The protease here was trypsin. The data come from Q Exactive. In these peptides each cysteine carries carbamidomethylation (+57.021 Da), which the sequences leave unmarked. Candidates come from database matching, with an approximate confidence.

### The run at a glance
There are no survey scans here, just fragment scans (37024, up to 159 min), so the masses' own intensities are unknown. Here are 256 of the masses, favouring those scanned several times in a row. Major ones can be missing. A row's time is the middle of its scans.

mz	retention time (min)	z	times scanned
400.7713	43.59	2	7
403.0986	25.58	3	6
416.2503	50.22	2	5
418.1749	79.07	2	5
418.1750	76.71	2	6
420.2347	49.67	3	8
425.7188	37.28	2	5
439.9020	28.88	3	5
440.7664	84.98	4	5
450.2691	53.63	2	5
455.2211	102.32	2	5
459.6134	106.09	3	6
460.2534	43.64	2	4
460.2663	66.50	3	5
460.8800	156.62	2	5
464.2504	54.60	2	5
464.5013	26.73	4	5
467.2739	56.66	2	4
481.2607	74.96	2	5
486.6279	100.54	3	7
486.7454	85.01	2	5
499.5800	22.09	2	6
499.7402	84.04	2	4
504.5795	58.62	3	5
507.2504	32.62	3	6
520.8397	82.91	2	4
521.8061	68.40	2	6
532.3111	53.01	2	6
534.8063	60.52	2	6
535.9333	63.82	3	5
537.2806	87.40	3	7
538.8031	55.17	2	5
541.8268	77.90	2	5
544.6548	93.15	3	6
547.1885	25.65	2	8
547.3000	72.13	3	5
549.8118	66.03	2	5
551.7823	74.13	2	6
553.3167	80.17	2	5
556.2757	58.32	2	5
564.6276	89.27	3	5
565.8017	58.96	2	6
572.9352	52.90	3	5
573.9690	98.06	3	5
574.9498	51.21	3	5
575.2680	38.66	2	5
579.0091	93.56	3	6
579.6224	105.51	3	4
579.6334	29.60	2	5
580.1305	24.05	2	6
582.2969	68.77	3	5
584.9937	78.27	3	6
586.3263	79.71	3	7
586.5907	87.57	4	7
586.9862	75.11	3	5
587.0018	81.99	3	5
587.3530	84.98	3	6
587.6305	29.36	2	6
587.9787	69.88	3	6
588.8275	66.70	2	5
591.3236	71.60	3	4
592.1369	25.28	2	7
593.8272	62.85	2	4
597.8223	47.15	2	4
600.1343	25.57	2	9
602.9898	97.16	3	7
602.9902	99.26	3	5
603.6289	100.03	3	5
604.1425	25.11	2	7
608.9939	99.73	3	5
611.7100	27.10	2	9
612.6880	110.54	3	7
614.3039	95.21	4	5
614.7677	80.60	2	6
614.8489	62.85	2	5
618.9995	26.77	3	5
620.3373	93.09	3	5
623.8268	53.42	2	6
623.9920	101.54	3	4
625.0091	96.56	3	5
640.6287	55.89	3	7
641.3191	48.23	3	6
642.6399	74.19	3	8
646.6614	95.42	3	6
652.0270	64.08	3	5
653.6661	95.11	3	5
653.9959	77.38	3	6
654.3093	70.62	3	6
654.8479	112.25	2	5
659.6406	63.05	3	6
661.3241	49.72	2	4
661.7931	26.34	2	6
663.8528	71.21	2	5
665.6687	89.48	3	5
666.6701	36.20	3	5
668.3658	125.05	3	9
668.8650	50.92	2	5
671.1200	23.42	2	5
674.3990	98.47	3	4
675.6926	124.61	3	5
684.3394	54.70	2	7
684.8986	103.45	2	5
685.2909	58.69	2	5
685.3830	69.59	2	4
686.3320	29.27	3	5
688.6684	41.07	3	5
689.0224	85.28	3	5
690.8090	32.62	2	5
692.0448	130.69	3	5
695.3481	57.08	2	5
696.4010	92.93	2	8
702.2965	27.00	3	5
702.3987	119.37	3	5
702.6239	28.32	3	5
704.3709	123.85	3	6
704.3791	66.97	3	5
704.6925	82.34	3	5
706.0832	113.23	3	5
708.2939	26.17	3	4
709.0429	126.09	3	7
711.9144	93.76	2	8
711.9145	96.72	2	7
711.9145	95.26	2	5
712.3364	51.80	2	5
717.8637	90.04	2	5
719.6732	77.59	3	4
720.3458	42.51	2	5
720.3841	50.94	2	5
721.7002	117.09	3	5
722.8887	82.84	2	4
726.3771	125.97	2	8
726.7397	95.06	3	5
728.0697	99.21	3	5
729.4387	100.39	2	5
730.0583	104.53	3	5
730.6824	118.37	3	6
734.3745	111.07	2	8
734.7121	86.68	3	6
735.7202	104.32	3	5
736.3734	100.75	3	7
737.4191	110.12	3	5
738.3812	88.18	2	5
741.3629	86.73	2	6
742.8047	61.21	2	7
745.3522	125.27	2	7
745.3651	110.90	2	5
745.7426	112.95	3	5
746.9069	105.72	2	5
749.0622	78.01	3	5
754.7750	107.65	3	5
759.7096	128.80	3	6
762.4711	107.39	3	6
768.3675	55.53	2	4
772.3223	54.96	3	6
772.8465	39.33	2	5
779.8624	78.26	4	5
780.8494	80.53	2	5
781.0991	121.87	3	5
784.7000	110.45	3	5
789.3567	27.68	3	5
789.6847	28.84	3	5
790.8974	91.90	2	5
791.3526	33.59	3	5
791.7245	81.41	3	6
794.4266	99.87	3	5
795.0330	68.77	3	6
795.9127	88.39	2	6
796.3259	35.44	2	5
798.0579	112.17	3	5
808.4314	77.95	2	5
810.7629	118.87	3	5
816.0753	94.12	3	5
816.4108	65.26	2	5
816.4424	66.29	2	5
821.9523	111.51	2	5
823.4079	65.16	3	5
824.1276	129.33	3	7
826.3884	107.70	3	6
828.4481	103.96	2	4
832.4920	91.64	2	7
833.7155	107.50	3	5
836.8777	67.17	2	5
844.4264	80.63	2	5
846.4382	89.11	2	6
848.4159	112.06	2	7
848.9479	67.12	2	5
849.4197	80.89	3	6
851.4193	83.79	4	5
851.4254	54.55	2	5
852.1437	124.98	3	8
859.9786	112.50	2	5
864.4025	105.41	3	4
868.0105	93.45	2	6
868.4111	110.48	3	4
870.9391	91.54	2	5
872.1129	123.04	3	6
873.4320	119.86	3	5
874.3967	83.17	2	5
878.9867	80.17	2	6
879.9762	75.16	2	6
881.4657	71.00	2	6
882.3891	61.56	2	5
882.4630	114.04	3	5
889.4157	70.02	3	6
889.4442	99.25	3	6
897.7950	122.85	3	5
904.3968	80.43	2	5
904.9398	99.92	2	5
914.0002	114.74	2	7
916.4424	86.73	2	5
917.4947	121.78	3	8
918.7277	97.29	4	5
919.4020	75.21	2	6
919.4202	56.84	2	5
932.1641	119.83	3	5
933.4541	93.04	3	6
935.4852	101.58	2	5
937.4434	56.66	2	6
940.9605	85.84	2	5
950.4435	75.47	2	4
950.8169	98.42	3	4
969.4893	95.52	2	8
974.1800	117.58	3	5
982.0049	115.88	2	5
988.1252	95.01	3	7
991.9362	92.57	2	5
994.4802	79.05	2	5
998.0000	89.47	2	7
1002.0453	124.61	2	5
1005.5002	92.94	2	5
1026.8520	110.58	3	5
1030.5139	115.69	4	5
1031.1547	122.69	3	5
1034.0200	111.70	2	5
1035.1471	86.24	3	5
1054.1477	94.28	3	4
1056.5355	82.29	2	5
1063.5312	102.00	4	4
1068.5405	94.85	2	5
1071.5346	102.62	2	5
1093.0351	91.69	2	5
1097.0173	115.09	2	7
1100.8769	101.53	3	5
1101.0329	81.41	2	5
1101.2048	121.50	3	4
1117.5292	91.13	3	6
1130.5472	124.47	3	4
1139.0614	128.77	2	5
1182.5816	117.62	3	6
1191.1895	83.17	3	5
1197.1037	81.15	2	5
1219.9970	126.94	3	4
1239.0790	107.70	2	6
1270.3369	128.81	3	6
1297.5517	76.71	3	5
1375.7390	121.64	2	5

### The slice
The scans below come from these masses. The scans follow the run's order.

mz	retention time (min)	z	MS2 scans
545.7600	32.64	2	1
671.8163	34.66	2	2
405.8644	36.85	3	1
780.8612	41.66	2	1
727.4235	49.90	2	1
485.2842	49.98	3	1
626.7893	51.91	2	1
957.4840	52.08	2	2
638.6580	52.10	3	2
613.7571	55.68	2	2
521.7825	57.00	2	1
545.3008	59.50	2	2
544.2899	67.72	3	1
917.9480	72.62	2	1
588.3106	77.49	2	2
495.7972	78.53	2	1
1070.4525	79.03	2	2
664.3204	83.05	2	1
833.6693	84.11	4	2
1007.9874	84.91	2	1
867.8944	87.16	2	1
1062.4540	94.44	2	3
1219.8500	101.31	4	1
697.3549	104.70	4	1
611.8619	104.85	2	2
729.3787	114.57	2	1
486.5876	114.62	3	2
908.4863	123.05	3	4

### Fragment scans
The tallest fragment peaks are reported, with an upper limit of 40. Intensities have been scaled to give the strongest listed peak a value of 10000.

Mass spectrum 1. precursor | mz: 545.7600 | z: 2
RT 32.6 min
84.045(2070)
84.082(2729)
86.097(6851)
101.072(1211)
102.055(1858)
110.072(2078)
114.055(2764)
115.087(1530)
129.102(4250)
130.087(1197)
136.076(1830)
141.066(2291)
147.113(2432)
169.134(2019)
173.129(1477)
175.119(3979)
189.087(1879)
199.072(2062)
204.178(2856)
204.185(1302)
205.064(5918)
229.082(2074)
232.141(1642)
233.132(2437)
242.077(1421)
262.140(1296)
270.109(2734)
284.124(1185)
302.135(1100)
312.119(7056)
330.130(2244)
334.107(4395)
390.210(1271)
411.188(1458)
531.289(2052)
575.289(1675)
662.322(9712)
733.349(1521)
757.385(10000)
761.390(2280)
Peak labels: 114.06 is b1 | 175.12 is y1 | 229.08 is b2 | 302.14 is a3 | 312.12 is b3-H2O | 330.13 is b3 | 390.21 is y4 | 411.19 is b4-H2O | 575.29 is y6 | 662.32 is y7 | 761.39 is y8
Top hit: (ac)-ADTVSNAGSAR (confidence 99%)

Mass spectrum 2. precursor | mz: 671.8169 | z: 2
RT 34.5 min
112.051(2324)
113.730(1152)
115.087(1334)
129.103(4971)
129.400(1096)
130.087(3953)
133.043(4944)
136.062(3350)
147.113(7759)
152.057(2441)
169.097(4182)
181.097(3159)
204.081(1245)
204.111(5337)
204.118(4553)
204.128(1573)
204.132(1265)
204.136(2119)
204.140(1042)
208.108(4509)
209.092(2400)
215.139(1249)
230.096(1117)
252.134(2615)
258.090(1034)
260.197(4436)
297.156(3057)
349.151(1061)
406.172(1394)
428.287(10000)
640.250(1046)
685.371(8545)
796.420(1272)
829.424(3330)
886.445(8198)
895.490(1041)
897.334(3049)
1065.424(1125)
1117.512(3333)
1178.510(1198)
Peak labels: 129.10 is y1-H2O | 130.09 is y1-NH3 | 133.04 is C(cam) immonium | 147.11 is y1 | 169.10 is internal-PA | 208.11 is b2-H2O | 209.09 is b2-NH3 | 230.10 is internal-PC-CO | 258.09 is internal-PC | 260.20 is y2 | 297.16 is b3 | 428.29 is y4 | 640.25 is b7-H2O | 685.37 is y6 | 829.42 is y8 | 886.45 is y9 | 897.33 is b9-H2O | 1065.42 is b11-H2O | 1117.51 is y11 | 1178.51 is b12-H2O
Top hit: QPACGGSPCPALK (confidence 99%)

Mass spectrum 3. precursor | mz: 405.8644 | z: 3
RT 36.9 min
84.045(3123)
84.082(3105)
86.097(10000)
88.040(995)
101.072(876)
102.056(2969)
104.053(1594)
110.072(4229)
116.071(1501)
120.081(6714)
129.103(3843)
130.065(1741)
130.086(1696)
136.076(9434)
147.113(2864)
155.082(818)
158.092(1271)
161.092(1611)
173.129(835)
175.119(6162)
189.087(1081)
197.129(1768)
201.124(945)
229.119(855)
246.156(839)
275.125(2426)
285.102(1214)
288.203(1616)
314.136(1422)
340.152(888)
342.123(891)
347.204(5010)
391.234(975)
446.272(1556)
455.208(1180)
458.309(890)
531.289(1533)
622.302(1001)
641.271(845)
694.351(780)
Peak labels: 84.05 is E-H2O immonium | 86.10 is L/I immonium | 88.04 is D immonium | 102.06 is E immonium | 104.05 is M immonium | 110.07 is H immonium | 158.09 is y1-NH3 | 175.12 is y1 | 246.16 is y2 | 285.10 is b2 | 342.12 is b3 | 347.20 is y3 | 446.27 is y4 | 455.21 is b4 | 641.27 is b6
Top hit: M(ox)HGLADEVTAR (confidence 99%)

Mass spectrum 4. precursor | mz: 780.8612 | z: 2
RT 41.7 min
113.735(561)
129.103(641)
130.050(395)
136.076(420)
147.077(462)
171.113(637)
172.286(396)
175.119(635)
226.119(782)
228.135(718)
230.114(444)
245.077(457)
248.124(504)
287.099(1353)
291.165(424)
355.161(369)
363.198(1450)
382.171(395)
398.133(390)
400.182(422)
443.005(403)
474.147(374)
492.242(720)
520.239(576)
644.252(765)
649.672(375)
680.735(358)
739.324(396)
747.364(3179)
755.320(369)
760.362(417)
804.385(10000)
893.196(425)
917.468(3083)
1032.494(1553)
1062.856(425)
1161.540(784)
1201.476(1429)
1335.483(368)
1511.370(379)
Peak labels: 171.11 is b2 | 175.12 is y1 | 228.14 is b3 | 245.08 is internal-DE | 287.10 is internal-GGGD | 363.20 is y3 | 382.17 is b5-H2O | 400.18 is b5 | 492.24 is y4 | 644.25 is b7 | 739.32 is b8-H2O | 747.36 is y7 | 804.39 is y8 | 917.47 is y9 | 1032.49 is y10 | 1161.54 is y11
Top hit: LGGGDEDLGPSAESTR (confidence 99%)

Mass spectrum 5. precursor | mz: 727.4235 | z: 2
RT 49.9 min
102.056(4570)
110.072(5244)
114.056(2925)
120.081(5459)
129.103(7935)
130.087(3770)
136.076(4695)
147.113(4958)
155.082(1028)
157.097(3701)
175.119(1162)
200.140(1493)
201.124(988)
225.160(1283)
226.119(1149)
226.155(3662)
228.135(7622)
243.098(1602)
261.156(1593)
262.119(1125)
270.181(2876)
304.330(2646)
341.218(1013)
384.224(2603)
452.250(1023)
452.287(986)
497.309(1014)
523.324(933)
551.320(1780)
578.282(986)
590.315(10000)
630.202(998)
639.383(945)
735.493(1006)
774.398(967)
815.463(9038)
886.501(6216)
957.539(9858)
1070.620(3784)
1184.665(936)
Peak labels: 129.10 is a2 | 130.09 is y1-NH3 | 147.11 is y1 | 157.10 is b2 | 200.14 is internal-LN-CO | 226.16 is internal-PK | 228.14 is internal-LN | 270.18 is b3 | 341.22 is internal-LNL | 384.22 is b4 | 497.31 is b5 | 551.32 is b6-NH3 | 590.32 is y6 | 639.38 is b7 | 815.46 is y8 | 886.50 is y9 | 957.54 is y10 | 1070.62 is y11 | 1184.67 is y12
Top hit: GVLNLAAPKPSASTK (confidence 99%)

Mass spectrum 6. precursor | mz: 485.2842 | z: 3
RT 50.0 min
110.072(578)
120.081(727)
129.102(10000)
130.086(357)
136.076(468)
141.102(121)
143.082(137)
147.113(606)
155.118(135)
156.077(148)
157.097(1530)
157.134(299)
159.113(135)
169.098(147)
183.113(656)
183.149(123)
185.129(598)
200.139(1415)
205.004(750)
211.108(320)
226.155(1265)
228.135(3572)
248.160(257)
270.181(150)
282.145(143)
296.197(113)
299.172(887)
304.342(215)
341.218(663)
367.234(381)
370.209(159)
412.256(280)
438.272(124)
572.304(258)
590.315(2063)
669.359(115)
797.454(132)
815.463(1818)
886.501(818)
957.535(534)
The same neutral mass as scan 5, in a different charge state and at about the same time. The peaks in common include that scan's b2, b3, y1, y6, y8, y9 and y10.
Peak labels: 129.10 is a2 | 130.09 is y1-NH3 | 141.10 is internal-AP-CO | 143.08 is internal-AA | 147.11 is y1 | 157.10 is b2 | 157.13 is internal-LA-CO | 169.10 is internal-AP | 185.13 is internal-LA | 200.14 is internal-LN-CO | 226.16 is internal-PK | 228.14 is internal-LN | 248.16 is y2 | 270.18 is b3 | 299.17 is internal-NLA | 341.22 is internal-LNL | 370.21 is internal-NLAA | 412.26 is internal-LNLA | 572.30 is y6-H2O | 590.32 is y6 | 797.45 is y8-H2O | 815.46 is y8 | 886.50 is y9 | 957.54 is y10
Top hit: GVLNLAAPKPSASTK (confidence 99%)

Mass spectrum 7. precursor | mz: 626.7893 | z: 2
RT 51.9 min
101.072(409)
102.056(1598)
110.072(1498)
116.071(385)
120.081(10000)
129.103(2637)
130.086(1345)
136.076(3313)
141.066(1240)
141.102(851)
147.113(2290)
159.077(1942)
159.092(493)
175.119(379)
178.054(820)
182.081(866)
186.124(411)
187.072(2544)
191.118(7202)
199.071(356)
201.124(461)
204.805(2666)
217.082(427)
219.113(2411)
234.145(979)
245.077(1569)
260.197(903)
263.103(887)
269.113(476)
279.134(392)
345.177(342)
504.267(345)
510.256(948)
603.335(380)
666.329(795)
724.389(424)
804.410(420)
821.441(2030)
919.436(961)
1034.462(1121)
Peak labels: 102.06 is E immonium | 120.08 is F immonium | 129.10 is y1-H2O | 130.09 is y1-NH3 | 147.11 is y1 | 191.12 is a2 | 217.08 is internal-ED-CO | 219.11 is b2 | 245.08 is internal-ED | 260.20 is y2 | 263.10 is internal-FD | 504.27 is y4 | 603.34 is y5 | 804.41 is y7 | 919.44 is y8 | 1034.46 is y9
Top hit: AFDDSNVEDLK (confidence 99%)

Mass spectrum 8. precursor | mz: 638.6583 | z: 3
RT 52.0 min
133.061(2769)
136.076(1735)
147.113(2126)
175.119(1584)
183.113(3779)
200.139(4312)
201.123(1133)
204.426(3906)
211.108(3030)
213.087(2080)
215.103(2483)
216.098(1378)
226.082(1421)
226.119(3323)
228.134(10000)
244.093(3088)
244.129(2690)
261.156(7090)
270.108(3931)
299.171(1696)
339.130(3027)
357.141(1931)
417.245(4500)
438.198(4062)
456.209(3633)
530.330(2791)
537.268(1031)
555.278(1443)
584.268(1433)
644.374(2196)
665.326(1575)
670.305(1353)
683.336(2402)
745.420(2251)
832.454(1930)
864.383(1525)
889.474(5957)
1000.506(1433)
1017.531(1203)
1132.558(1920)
Peak labels: 147.11 is y1 | 200.14 is a2 | 211.11 is b2-NH3 | 213.09 is internal-PD | 215.10 is internal-VD | 216.10 is internal-TN | 228.13 is b2 | 244.09 is internal-DQ | 244.13 is y2-NH3 | 261.16 is y2 | 270.11 is internal-PDG | 357.14 is internal-PDGS | 417.25 is y4 | 456.21 is internal-PDGSV | 530.33 is y5 | 555.28 is internal-PDGSVV | 584.27 is b6 | 644.37 is y6 | 665.33 is b7-H2O | 683.34 is b7 | 745.42 is y7 | 832.45 is y8 | 889.47 is y9 | 1000.51 is y10-NH3 | 1017.53 is y10 | 1132.56 is y11
Top hit: INPDGSVVDQGSTNLGVNK (confidence 99%)

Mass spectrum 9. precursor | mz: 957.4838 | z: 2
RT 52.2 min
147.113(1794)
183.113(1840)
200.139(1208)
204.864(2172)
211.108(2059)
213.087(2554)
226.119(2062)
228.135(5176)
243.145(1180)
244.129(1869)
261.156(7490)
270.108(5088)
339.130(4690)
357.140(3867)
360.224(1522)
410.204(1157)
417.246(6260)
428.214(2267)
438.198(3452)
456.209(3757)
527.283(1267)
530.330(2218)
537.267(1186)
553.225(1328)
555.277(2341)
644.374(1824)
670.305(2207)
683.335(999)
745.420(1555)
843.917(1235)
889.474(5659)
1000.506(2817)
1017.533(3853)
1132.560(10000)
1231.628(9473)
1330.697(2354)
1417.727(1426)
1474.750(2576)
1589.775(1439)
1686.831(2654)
The same neutral mass as scan 8, at another charge and at about the same time. The peaks in common include that scan's y2, y4, y5, y6, y7, y9, y10 and y11.
Peak labels: 147.11 is y1 | 200.14 is a2 | 211.11 is b2-NH3 | 213.09 is internal-PD | 228.14 is b2 | 243.15 is y2-H2O | 244.13 is y2-NH3 | 261.16 is y2 | 270.11 is internal-PDG | 357.14 is internal-PDGS | 360.22 is y3 | 417.25 is y4 | 456.21 is internal-PDGSV | 530.33 is y5 | 555.28 is internal-PDGSVV | 644.37 is y6 | 683.34 is b7 | 745.42 is y7 | 843.92 is y17 2+ | 889.47 is y9 | 1000.51 is y10-NH3 | 1017.53 is y10 | 1132.56 is y11 | 1231.63 is y12 | 1330.70 is y13 | 1417.73 is y14 | 1474.75 is y15 | 1589.78 is y16 | 1686.83 is y17
Top hit: INPDGSVVDQGSTNLGVNK (confidence 99%)

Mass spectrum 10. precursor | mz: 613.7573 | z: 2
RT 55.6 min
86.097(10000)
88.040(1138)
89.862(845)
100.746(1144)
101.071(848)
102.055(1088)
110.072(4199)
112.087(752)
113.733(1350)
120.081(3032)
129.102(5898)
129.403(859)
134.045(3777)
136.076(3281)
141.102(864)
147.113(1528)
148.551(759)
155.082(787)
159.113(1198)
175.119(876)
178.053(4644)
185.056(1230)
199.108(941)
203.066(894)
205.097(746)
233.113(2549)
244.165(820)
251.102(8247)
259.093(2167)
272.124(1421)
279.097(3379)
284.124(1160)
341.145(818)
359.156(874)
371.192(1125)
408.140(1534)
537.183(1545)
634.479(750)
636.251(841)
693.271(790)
Peak labels: 88.04 is a1 | 102.06 is E immonium | 134.05 is y1 | 136.08 is Y immonium | 233.11 is y2 | 251.10 is a2 | 272.12 is internal-GVD | 279.10 is b2 | 359.16 is internal-GVDS | 371.19 is internal-VGVD | 408.14 is b3 | 537.18 is b4 | 636.25 is b5 | 693.27 is b6
Top hit: DYEEVGVDSVD (confidence 99%)

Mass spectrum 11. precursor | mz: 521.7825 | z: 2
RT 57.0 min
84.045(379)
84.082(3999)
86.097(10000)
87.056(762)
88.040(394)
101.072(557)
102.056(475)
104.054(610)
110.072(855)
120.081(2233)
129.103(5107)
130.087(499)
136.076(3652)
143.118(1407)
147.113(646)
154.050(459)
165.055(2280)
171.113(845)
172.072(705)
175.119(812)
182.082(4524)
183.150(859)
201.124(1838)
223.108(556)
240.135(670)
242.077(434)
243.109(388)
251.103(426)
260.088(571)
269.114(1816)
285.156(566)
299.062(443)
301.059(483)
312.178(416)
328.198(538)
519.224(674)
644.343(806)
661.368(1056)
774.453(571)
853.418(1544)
Peak labels: 84.08 is K-NH3 immonium | 86.10 is L/I immonium | 87.06 is N immonium | 136.08 is Y immonium | 172.07 is internal-GN | 182.08 is y1 | 201.12 is internal-LS | 251.10 is y2-H2O | 269.11 is y2 | 285.16 is internal-GNL | 644.34 is b6-NH3 | 661.37 is b6 | 774.45 is b7
Top hit: KVYVGNLSY (confidence 75%)

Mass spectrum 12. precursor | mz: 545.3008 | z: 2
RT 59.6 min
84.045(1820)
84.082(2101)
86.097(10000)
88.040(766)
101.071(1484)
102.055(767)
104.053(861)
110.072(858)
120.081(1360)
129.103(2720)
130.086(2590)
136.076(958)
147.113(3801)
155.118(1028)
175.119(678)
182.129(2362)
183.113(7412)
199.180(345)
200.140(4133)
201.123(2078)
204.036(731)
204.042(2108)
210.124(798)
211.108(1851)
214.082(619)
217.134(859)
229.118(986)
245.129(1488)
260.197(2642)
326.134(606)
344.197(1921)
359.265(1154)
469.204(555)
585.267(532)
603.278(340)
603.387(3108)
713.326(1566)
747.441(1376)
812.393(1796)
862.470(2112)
Peak labels: 84.05 is Q-NH3 immonium | 84.08 is K-NH3 immonium | 86.10 is L/I immonium | 88.04 is D immonium | 101.07 is a1 | 120.08 is F immonium | 129.10 is y1-H2O | 130.09 is y1-NH3 | 147.11 is y1 | 200.14 is a2 | 210.12 is b2-H2O | 211.11 is b2-NH3 | 217.13 is internal-PF-CO | 245.13 is internal-PF | 260.20 is y2 | 326.13 is b3-NH3 | 344.20 is internal-PFV | 359.27 is y3 | 469.20 is b5-H2O | 603.39 is y5 | 713.33 is b7-H2O | 747.44 is y7 | 812.39 is b8-H2O | 862.47 is y8
Top hit: QVDGSPFVIK (confidence 99%)

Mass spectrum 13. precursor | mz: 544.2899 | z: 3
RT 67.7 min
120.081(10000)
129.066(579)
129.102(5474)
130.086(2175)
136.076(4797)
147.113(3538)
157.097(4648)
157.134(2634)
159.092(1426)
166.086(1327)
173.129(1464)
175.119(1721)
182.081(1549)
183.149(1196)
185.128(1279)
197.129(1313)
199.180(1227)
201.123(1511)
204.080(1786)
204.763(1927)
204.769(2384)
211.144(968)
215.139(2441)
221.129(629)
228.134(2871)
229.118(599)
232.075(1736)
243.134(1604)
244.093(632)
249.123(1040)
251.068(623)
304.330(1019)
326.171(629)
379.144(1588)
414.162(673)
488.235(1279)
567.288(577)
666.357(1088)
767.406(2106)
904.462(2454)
Peak labels: 129.10 is a2 | 136.08 is Y immonium | 157.10 is b2 | 182.08 is y1 | 228.13 is b3 | 567.29 is y5 | 666.36 is y6 | 767.41 is y7 | 904.46 is y8
Top hit: VGALDATVHTVTAGRY (confidence 90%)

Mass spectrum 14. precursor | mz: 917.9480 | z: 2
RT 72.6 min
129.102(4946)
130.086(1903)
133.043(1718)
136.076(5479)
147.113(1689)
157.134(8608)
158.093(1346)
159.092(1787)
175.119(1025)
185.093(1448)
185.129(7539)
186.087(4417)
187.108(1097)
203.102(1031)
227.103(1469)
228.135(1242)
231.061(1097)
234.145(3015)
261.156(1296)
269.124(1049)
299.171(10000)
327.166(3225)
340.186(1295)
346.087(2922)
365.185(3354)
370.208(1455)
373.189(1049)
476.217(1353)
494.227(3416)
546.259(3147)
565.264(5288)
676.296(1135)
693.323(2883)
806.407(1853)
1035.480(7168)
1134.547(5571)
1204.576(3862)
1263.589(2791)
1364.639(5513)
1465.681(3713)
Peak labels: 129.10 is y1-H2O | 130.09 is y1-NH3 | 147.11 is y1 | 157.13 is a2 | 158.09 is internal-NA-CO | 185.09 is internal-TT-H2O | 185.13 is b2 | 186.09 is internal-NA | 203.10 is internal-TT | 228.14 is internal-LN | 234.15 is y2 | 299.17 is b3 | 365.19 is y3 | 370.21 is b4 | 476.22 is y4-H2O | 494.23 is y4 | 565.26 is y5 | 676.30 is y6-NH3 | 693.32 is y6 | 806.41 is y7 | 1035.48 is y9 | 1134.55 is y10 | 1263.59 is y11 | 1364.64 is y12 | 1465.68 is y13
Top hit: ALNATTEVNDLQAEMSK (confidence 99%)

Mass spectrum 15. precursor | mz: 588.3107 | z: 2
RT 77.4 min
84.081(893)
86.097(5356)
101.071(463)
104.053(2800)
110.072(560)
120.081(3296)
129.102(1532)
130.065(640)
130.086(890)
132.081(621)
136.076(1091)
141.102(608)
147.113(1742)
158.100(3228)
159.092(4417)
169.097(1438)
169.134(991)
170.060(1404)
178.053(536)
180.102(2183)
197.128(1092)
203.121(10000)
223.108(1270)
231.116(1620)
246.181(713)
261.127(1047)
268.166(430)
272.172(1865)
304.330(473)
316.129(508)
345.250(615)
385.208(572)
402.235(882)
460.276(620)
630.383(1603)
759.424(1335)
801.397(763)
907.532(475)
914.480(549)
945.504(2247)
Peak labels: 84.08 is K-NH3 immonium | 86.10 is L/I immonium | 104.05 is M immonium | 129.10 is y1-H2O | 130.09 is y1-NH3 | 147.11 is y1 | 159.09 is W immonium | 203.12 is a2 | 231.12 is b2 | 246.18 is y2 | 316.13 is internal-WE | 345.25 is y3 | 385.21 is internal-GLDV | 460.28 is y4 | 630.38 is y6 | 759.42 is y7 | 945.50 is y8
Top hit: MVWEGLDVVK (confidence 99%)

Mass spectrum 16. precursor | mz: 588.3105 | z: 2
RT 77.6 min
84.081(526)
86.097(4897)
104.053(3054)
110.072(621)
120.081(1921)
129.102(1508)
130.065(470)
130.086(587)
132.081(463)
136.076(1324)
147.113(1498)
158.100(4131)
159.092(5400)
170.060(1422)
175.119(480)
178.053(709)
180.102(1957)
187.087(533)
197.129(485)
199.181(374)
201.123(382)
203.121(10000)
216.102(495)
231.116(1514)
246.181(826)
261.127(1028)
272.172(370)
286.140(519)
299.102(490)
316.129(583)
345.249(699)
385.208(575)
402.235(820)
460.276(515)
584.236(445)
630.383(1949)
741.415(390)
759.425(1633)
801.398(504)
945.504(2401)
The same precursor as scan 15 and at about the same time. Recurring here: that scan's b2, y1, y2, y3, y4, y6, y7 and y8.
Peak labels: 84.08 is K-NH3 immonium | 86.10 is L/I immonium | 104.05 is M immonium | 129.10 is y1-H2O | 130.09 is y1-NH3 | 147.11 is y1 | 159.09 is W immonium | 203.12 is a2 | 231.12 is b2 | 246.18 is y2 | 286.14 is internal-GLD | 316.13 is internal-WE | 345.25 is y3 | 385.21 is internal-GLDV | 460.28 is y4 | 630.38 is y6 | 741.42 is y7-H2O | 759.43 is y7 | 945.50 is y8
Top hit: MVWEGLDVVK (confidence 99%)

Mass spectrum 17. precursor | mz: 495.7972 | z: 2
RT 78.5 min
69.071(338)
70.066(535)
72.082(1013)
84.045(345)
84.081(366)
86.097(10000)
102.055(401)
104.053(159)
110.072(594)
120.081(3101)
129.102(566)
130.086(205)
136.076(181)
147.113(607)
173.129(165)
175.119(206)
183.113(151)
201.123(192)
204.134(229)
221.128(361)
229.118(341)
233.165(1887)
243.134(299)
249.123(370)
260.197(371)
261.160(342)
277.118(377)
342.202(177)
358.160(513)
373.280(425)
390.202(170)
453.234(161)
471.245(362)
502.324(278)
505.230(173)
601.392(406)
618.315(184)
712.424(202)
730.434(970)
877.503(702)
Peak labels: 72.08 is V immonium | 84.05 is E-H2O immonium | 84.08 is K-NH3 immonium | 86.10 is L/I immonium | 102.06 is a1 | 120.08 is F immonium | 129.10 is y1-H2O | 130.09 is y1-NH3 | 147.11 is y1 | 201.12 is internal-VE-CO | 229.12 is internal-VE | 233.17 is internal-IF-CO | 243.13 is b2 | 260.20 is y2 | 261.16 is internal-IF | 342.20 is internal-VEL | 373.28 is y3 | 390.20 is b3 | 502.32 is y4 | 601.39 is y5 | 618.32 is b5
Top hit: EIFVELLK (confidence 98%)

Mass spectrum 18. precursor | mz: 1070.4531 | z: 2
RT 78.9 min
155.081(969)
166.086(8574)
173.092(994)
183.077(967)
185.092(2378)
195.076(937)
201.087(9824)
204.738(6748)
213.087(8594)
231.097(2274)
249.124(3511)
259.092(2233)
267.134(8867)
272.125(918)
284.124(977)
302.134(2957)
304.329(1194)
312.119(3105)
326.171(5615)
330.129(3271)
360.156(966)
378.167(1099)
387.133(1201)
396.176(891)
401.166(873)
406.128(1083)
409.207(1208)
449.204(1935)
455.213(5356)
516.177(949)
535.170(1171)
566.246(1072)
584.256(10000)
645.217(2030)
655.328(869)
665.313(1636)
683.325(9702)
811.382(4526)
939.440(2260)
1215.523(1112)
Peak labels: 166.09 is y1 | 173.09 is internal-EA-CO | 183.08 is internal-EA-H2O | 185.09 is a2 | 195.08 is b2-H2O | 201.09 is internal-EA | 213.09 is b2 | 231.10 is internal-ET | 249.12 is y2-H2O | 259.09 is internal-EE | 267.13 is y2 | 272.13 is internal-AEA | 284.12 is internal-AET-H2O | 302.13 is internal-AET | 312.12 is internal-EEA-H2O | 326.17 is b3 | 330.13 is internal-EEA | 378.17 is y3-H2O | 396.18 is y3 | 401.17 is internal-EAEA | 406.13 is internal-M(ox)EE | 449.20 is y4-H2O | 455.21 is b4 | 535.17 is internal-M(ox)EEE | 566.25 is b5-H2O | 584.26 is b5 | 655.33 is a6 | 665.31 is b6-H2O | 683.33 is b6 | 811.38 is b7 | 939.44 is b8 | 1215.52 is b10
Top hit: PDIEEVQQM(ox)EEEAEAETF (confidence 99%)

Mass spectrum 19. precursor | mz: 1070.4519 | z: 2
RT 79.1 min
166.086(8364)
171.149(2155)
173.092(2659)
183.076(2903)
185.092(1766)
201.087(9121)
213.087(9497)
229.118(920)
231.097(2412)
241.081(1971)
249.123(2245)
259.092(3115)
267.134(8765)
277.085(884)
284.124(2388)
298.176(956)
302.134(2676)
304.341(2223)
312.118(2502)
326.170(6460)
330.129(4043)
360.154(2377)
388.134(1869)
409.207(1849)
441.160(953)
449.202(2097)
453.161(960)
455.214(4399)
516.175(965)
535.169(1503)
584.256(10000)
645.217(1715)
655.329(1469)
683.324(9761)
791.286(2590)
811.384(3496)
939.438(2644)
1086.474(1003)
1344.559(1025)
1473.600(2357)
Same precursor as scan 18 and at about the same time. Shared peaks include that scan's b3, b4, b5, b6, b7, b8, y1 and y2.
Peak labels: 166.09 is y1 | 173.09 is internal-EA-CO | 183.08 is internal-EA-H2O | 185.09 is a2 | 201.09 is internal-EA | 213.09 is b2 | 229.12 is internal-DI | 231.10 is internal-ET | 241.08 is internal-EE-H2O | 249.12 is y2-H2O | 259.09 is internal-EE | 267.13 is y2 | 277.09 is internal-M(ox)E | 284.12 is internal-AET-H2O | 298.18 is a3 | 302.13 is internal-AET | 312.12 is internal-EEA-H2O | 326.17 is b3 | 330.13 is internal-EEA | 388.13 is internal-EEE | 449.20 is y4-H2O | 455.21 is b4 | 535.17 is internal-M(ox)EEE | 584.26 is b5 | 655.33 is a6 | 683.32 is b6 | 811.38 is b7 | 939.44 is b8 | 1086.47 is b9 | 1344.56 is b11 | 1473.60 is b12
Top hit: PDIEEVQQM(ox)EEEAEAETF (confidence 99%)

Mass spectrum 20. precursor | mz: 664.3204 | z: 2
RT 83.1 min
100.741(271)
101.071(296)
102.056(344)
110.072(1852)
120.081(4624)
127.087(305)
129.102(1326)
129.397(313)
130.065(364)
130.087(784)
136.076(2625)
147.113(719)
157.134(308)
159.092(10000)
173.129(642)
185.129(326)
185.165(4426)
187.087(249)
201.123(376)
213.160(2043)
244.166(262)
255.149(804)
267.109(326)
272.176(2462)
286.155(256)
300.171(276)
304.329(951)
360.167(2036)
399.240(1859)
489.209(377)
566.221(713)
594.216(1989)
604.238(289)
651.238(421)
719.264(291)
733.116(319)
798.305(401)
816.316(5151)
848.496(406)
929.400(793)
Peak labels: 102.06 is E immonium | 110.07 is H immonium | 120.08 is F immonium | 159.09 is W immonium | 185.17 is a2 | 213.16 is b2 | 267.11 is internal-EH | 272.18 is internal-WI-CO | 286.16 is internal-VW | 300.17 is internal-WI | 360.17 is y3 | 399.24 is b3 | 489.21 is y4 | 594.22 is internal-PDDEH | 604.24 is y5 | 651.24 is internal-PDDEHG | 719.26 is y6 | 798.31 is y7-H2O | 816.32 is y7 | 929.40 is y8
Top hit: LVWIPDDEHGF (confidence 99%)

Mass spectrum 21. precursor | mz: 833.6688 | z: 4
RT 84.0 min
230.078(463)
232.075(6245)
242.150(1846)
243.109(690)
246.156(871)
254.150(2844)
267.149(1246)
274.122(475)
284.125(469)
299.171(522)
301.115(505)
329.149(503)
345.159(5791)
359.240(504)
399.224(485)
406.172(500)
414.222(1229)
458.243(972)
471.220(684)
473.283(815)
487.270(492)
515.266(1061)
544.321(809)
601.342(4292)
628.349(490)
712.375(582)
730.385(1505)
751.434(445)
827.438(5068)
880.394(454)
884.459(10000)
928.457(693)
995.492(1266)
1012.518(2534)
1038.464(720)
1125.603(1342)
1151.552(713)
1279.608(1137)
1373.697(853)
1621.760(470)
Peak labels: -
Top hit: unknown

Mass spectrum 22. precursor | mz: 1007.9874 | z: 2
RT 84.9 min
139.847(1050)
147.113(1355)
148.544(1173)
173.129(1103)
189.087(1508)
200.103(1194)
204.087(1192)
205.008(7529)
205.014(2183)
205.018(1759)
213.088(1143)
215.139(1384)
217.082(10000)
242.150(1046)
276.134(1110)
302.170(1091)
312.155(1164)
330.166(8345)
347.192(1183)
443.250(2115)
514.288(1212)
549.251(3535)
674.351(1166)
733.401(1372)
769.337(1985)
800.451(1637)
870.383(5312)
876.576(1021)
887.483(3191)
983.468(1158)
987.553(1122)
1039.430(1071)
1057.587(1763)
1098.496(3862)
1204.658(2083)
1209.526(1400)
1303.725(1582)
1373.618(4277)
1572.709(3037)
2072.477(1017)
Peak labels: 147.11 is y1 | 189.09 is a2 | 200.10 is internal-AQ | 215.14 is internal-IT | 217.08 is b2 | 276.13 is internal-QF | 302.17 is a3 | 312.16 is b3-H2O | 330.17 is b3 | 347.19 is y3 | 443.25 is b4 | 514.29 is b5 | 549.25 is y5 | 769.34 is y7 | 870.38 is y8 | 983.47 is y9 | 1098.50 is y10 | 1209.53 is y11-NH3 | 1373.62 is y12 | 1572.71 is y14
Top hit: SEILAQFQDITGYSDAEK (confidence 99%)

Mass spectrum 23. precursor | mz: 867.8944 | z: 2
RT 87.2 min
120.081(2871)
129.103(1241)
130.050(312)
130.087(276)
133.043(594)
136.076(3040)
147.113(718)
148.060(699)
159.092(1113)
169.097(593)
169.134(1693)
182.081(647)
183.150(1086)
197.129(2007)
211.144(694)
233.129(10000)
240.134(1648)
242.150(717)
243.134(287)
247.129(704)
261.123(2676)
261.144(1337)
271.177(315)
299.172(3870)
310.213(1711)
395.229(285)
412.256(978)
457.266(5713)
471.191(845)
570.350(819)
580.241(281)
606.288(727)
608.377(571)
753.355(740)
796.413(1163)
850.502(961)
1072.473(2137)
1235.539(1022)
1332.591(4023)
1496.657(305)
Peak labels: 120.08 is F immonium | 129.10 is y1-H2O | 130.09 is y1-NH3 | 136.08 is Y immonium | 147.11 is y1 | 159.09 is W immonium | 240.13 is b3 | 580.24 is internal-PYGFD | 606.29 is y5 | 753.36 is y6 | 1072.47 is y9 | 1235.54 is y10 | 1332.59 is y11
Top hit: AAPYPYGFDFSEGWK (confidence 99%)

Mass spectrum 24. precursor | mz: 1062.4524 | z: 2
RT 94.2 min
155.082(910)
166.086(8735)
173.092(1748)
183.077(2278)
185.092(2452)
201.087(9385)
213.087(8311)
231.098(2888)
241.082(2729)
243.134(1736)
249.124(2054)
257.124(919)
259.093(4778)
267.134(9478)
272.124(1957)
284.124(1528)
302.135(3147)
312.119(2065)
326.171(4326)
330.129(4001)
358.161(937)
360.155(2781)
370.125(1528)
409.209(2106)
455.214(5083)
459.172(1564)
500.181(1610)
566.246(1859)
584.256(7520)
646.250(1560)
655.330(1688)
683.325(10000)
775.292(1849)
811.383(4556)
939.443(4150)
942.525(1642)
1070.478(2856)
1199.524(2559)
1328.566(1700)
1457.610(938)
Relative to scan 19, this peptide measures about 16.00 Da lighter. Shared peaks include that scan's b3, b4, b5, b6, b7, b8, y1 and y2. Moved by the same mass: that scan's b9 to 1070.48, b11 to 1328.57, b12 to 1457.61.
Peak labels: 166.09 is y1 | 173.09 is internal-EA-CO | 183.08 is internal-EA-H2O | 185.09 is a2 | 201.09 is internal-EA | 213.09 is b2 | 231.10 is internal-ET | 241.08 is internal-EE-H2O | 243.13 is internal-IE | 249.12 is y2-H2O | 257.12 is internal-QQ | 259.09 is internal-EE | 267.13 is y2 | 272.12 is internal-AEA | 284.12 is internal-AET-H2O | 302.14 is internal-AET | 312.12 is internal-EEA-H2O | 326.17 is b3 | 330.13 is internal-EEA | 358.16 is internal-DIE | 455.21 is b4 | 459.17 is internal-EEEA | 566.25 is b5-H2O | 584.26 is b5 | 655.33 is a6 | 683.33 is b6 | 811.38 is b7 | 939.44 is b8 | 1070.48 is b9 | 1199.52 is b10 | 1328.57 is b11 | 1457.61 is b12
Top hit: PDIEEVQQMEEEAEAETF (confidence 99%)

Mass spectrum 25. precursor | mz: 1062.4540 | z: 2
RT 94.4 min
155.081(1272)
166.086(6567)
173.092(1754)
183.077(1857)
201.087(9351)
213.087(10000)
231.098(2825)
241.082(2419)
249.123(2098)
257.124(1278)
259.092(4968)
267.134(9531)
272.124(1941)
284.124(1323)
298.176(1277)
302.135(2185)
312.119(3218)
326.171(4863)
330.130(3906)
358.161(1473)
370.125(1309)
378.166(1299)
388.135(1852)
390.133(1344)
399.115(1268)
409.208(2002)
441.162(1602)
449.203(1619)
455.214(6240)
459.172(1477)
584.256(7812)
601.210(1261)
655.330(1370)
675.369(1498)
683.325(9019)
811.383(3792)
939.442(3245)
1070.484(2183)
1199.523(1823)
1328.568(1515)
The same precursor as scan 24 and at about the same time. The peaks in common include scan 24's b6, b7, b8, b9, b10, b11, y1 and y2.
Peak labels: 166.09 is y1 | 173.09 is internal-EA-CO | 183.08 is internal-EA-H2O | 201.09 is internal-EA | 213.09 is b2 | 231.10 is internal-ET | 241.08 is internal-EE-H2O | 249.12 is y2-H2O | 257.12 is internal-QQ | 259.09 is internal-EE | 267.13 is y2 | 272.12 is internal-AEA | 284.12 is internal-AET-H2O | 298.18 is a3 | 302.14 is internal-AET | 312.12 is internal-EEA-H2O | 326.17 is b3 | 330.13 is internal-EEA | 358.16 is internal-DIE | 370.13 is internal-EEE-H2O | 378.17 is y3-H2O | 388.14 is internal-EEE | 390.13 is internal-MEE | 449.20 is y4-H2O | 455.21 is b4 | 459.17 is internal-EEEA | 584.26 is b5 | 655.33 is a6 | 683.33 is b6 | 811.38 is b7 | 939.44 is b8 | 1070.48 is b9 | 1199.52 is b10 | 1328.57 is b11
Top hit: PDIEEVQQMEEEAEAETF (confidence 99%)

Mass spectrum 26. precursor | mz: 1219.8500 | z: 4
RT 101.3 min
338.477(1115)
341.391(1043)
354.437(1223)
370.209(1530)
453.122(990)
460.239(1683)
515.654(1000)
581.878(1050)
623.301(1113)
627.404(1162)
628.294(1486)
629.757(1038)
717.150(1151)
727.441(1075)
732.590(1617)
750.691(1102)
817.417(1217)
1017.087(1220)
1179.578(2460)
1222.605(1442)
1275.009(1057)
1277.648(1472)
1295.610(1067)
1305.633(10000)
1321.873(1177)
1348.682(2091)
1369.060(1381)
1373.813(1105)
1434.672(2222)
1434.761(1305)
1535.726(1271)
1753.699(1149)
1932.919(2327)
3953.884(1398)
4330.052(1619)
Peak labels: -
Top hit: unidentified

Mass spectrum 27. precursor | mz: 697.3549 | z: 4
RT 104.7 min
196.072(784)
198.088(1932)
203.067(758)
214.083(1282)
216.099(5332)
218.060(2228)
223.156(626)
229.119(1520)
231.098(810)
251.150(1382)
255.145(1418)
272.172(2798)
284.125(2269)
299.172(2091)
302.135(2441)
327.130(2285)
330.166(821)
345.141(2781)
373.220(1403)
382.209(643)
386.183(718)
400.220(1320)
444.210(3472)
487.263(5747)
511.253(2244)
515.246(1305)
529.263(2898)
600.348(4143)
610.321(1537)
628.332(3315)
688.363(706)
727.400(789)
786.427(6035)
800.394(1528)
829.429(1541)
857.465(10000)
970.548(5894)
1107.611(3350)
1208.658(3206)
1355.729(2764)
Peak labels: 198.09 is internal-NT-H2O | 203.07 is internal-DS | 216.10 is internal-NT | 218.06 is internal-GC | 223.16 is internal-HL-CO | 229.12 is internal-EV | 231.10 is internal-TE | 251.15 is internal-HL | 255.15 is y2-NH3 | 272.17 is y2 | 284.13 is internal-SVD-H2O | 299.17 is b3 | 302.14 is internal-SVD | 327.13 is internal-NTE-H2O | 330.17 is internal-TEV | 345.14 is internal-NTE | 373.22 is y3 | 382.21 is b4-H2O | 386.18 is internal-FTH | 400.22 is b4 | 444.21 is internal-NTEV | 487.26 is y4 | 511.25 is b5-H2O | 529.26 is b5 | 600.35 is y5 | 610.32 is b6-H2O | 628.33 is b6 | 727.40 is b7 | 786.43 is y6 | 857.47 is y7 | 970.55 is y8 | 1107.61 is y9 | 1208.66 is y10 | 1355.73 is y11
Top hit: AINTEVVGCSVDSVFTHLAWINTPR (confidence 99%)

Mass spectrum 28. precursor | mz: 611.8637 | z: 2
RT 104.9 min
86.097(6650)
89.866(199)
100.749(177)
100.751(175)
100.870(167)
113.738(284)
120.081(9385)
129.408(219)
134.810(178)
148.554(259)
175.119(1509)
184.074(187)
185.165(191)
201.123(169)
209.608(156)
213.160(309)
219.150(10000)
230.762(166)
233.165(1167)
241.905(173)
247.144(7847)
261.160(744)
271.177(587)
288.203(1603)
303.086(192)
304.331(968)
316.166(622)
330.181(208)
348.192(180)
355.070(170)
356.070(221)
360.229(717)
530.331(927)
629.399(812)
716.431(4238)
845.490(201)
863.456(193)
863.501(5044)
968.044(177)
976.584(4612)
Peak labels: 86.10 is L/I immonium | 120.08 is F immonium | 175.12 is y1 | 185.17 is internal-VI-CO | 213.16 is internal-VI | 219.15 is a2 | 233.17 is internal-IF-CO | 247.14 is b2 | 261.16 is internal-IF | 271.18 is y2-NH3 | 288.20 is y2 | 330.18 is internal-IFS-H2O | 348.19 is internal-IFS | 360.23 is b3 | 530.33 is y4 | 629.40 is y5 | 716.43 is y6 | 845.49 is y7-H2O | 863.50 is y7 | 976.58 is y8
Top hit: FVIFSVLELR (confidence 99%)

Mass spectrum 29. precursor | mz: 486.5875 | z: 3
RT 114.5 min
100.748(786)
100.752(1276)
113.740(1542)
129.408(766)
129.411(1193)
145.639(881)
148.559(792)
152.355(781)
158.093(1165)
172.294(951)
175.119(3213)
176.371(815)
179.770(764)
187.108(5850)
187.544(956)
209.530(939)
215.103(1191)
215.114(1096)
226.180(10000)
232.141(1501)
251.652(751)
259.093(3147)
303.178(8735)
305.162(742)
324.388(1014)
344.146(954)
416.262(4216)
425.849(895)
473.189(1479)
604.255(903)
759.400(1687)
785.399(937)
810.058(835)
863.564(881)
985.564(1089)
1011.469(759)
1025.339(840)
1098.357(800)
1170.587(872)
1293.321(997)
Peak labels: 158.09 is y1-NH3 | 175.12 is y1 | 187.11 is a2 | 215.10 is b2 | 215.11 is y2-NH3 | 232.14 is y2 | 259.09 is internal-EE | 303.18 is y3 | 344.15 is b3 | 416.26 is y4 | 473.19 is b4 | 759.40 is y7 | 985.56 is y9
Top hit: DVEEILDDLIAGR (confidence 99%)

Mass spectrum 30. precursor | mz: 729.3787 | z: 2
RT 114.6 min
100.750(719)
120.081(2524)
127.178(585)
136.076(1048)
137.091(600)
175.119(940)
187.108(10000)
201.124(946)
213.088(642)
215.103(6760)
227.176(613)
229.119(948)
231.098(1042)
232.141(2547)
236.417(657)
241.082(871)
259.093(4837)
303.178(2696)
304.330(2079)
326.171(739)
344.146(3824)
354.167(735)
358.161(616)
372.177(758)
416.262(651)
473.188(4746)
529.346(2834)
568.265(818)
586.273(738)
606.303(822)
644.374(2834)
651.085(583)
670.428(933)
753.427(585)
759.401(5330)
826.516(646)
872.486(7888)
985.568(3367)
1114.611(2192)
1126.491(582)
The same neutral mass as scan 29, in a different charge state and at about the same time. The peaks in common include that scan's b3, b4, y1, y2, y3, y4, y7 and y9.
Peak labels: 175.12 is y1 | 187.11 is a2 | 201.12 is internal-VE-CO | 215.10 is b2 | 227.18 is internal-IL | 229.12 is internal-VE | 231.10 is internal-EE-CO | 232.14 is y2 | 241.08 is internal-EE-H2O | 259.09 is internal-EE | 303.18 is y3 | 344.15 is b3 | 354.17 is internal-EEI-H2O | 358.16 is internal-VEE | 372.18 is internal-EEI | 416.26 is y4 | 473.19 is b4 | 529.35 is y5 | 568.27 is b5-H2O | 586.27 is b5 | 644.37 is y6 | 759.40 is y7 | 872.49 is y8 | 985.57 is y9 | 1114.61 is y10
Top hit: DVEEILDDLIAGR (confidence 99%)

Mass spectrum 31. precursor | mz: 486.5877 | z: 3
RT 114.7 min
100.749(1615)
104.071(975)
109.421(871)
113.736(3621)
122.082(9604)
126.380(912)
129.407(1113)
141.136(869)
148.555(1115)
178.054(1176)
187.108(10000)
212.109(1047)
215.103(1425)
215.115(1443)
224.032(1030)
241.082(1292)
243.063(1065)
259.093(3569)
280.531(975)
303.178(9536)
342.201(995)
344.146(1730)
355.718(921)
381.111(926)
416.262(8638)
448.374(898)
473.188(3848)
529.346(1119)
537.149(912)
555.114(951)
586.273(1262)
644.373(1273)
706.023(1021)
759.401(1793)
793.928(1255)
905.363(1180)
Same precursor as scan 29 and at about the same time. Shared peaks include scan 29's b2, b3, b4, y3, y4 and y7.
Peak labels: 187.11 is a2 | 215.10 is b2 | 215.12 is y2-NH3 | 241.08 is internal-EE-H2O | 259.09 is internal-EE | 303.18 is y3 | 342.20 is internal-ILD | 344.15 is b3 | 416.26 is y4 | 473.19 is b4 | 529.35 is y5 | 586.27 is b5 | 644.37 is y6 | 759.40 is y7
Top hit: DVEEILDDLIAGR (confidence 99%)

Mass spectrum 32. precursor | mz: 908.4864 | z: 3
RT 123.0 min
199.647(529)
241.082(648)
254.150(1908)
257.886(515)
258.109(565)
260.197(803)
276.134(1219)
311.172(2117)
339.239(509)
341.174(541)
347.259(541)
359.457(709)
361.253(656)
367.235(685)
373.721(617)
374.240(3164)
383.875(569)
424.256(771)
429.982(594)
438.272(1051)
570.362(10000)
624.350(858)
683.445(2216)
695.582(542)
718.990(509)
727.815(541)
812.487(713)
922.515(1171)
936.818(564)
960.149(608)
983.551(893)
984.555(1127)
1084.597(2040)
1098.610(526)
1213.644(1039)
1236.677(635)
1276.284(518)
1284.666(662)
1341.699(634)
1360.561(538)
Peak labels: 254.15 is b3 | 258.11 is internal-QE | 260.20 is y2 | 276.13 is internal-FQ | 311.17 is internal-PVN | 339.24 is a4 | 367.24 is b4 | 374.24 is y3 | 424.26 is internal-LPVN | 438.27 is b5 | 570.36 is y5 | 624.35 is b6 | 683.45 is y6 | 812.49 is y7 | 922.52 is b9 | 983.55 is y9 | 1084.60 is y10 | 1213.64 is y11 | 1341.70 is y12
Top hit: GPVLAWLNAIEAFQETGNELPVNLK (confidence 99%)

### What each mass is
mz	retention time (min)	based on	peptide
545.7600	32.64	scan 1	(ac)-ADTVSNAGSAR
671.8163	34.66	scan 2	QPACGGSPCPALK
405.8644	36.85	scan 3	M(ox)HGLADEVTAR
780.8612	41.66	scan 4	LGGGDEDLGPSAESTR
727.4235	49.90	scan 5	GVLNLAAPKPSASTK
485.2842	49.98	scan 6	GVLNLAAPKPSASTK
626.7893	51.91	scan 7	AFDDSNVEDLK
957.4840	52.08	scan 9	INPDGSVVDQGSTNLGVNK
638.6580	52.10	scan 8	INPDGSVVDQGSTNLGVNK
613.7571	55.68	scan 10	DYEEVGVDSVD
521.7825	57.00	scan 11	KVYVGNLSY (uncertain)
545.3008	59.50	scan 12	QVDGSPFVIK
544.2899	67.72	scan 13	VGALDATVHTVTAGRY
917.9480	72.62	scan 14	ALNATTEVNDLQAEMSK
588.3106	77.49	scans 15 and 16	MVWEGLDVVK
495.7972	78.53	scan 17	EIFVELLK
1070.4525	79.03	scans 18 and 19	PDIEEVQQM(ox)EEEAEAETF
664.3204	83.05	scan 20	LVWIPDDEHGF
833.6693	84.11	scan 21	not assigned
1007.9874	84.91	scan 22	SEILAQFQDITGYSDAEK
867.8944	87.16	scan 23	AAPYPYGFDFSEGWK
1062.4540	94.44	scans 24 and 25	PDIEEVQQMEEEAEAETF
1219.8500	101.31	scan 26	not assigned
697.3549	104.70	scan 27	AINTEVVGCSVDSVFTHLAWINTPR
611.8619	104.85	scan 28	FVIFSVLELR
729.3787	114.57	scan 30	DVEEILDDLIAGR
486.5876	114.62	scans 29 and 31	DVEEILDDLIAGR
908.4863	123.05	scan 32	GPVLAWLNAIEAFQETGNELPVNLK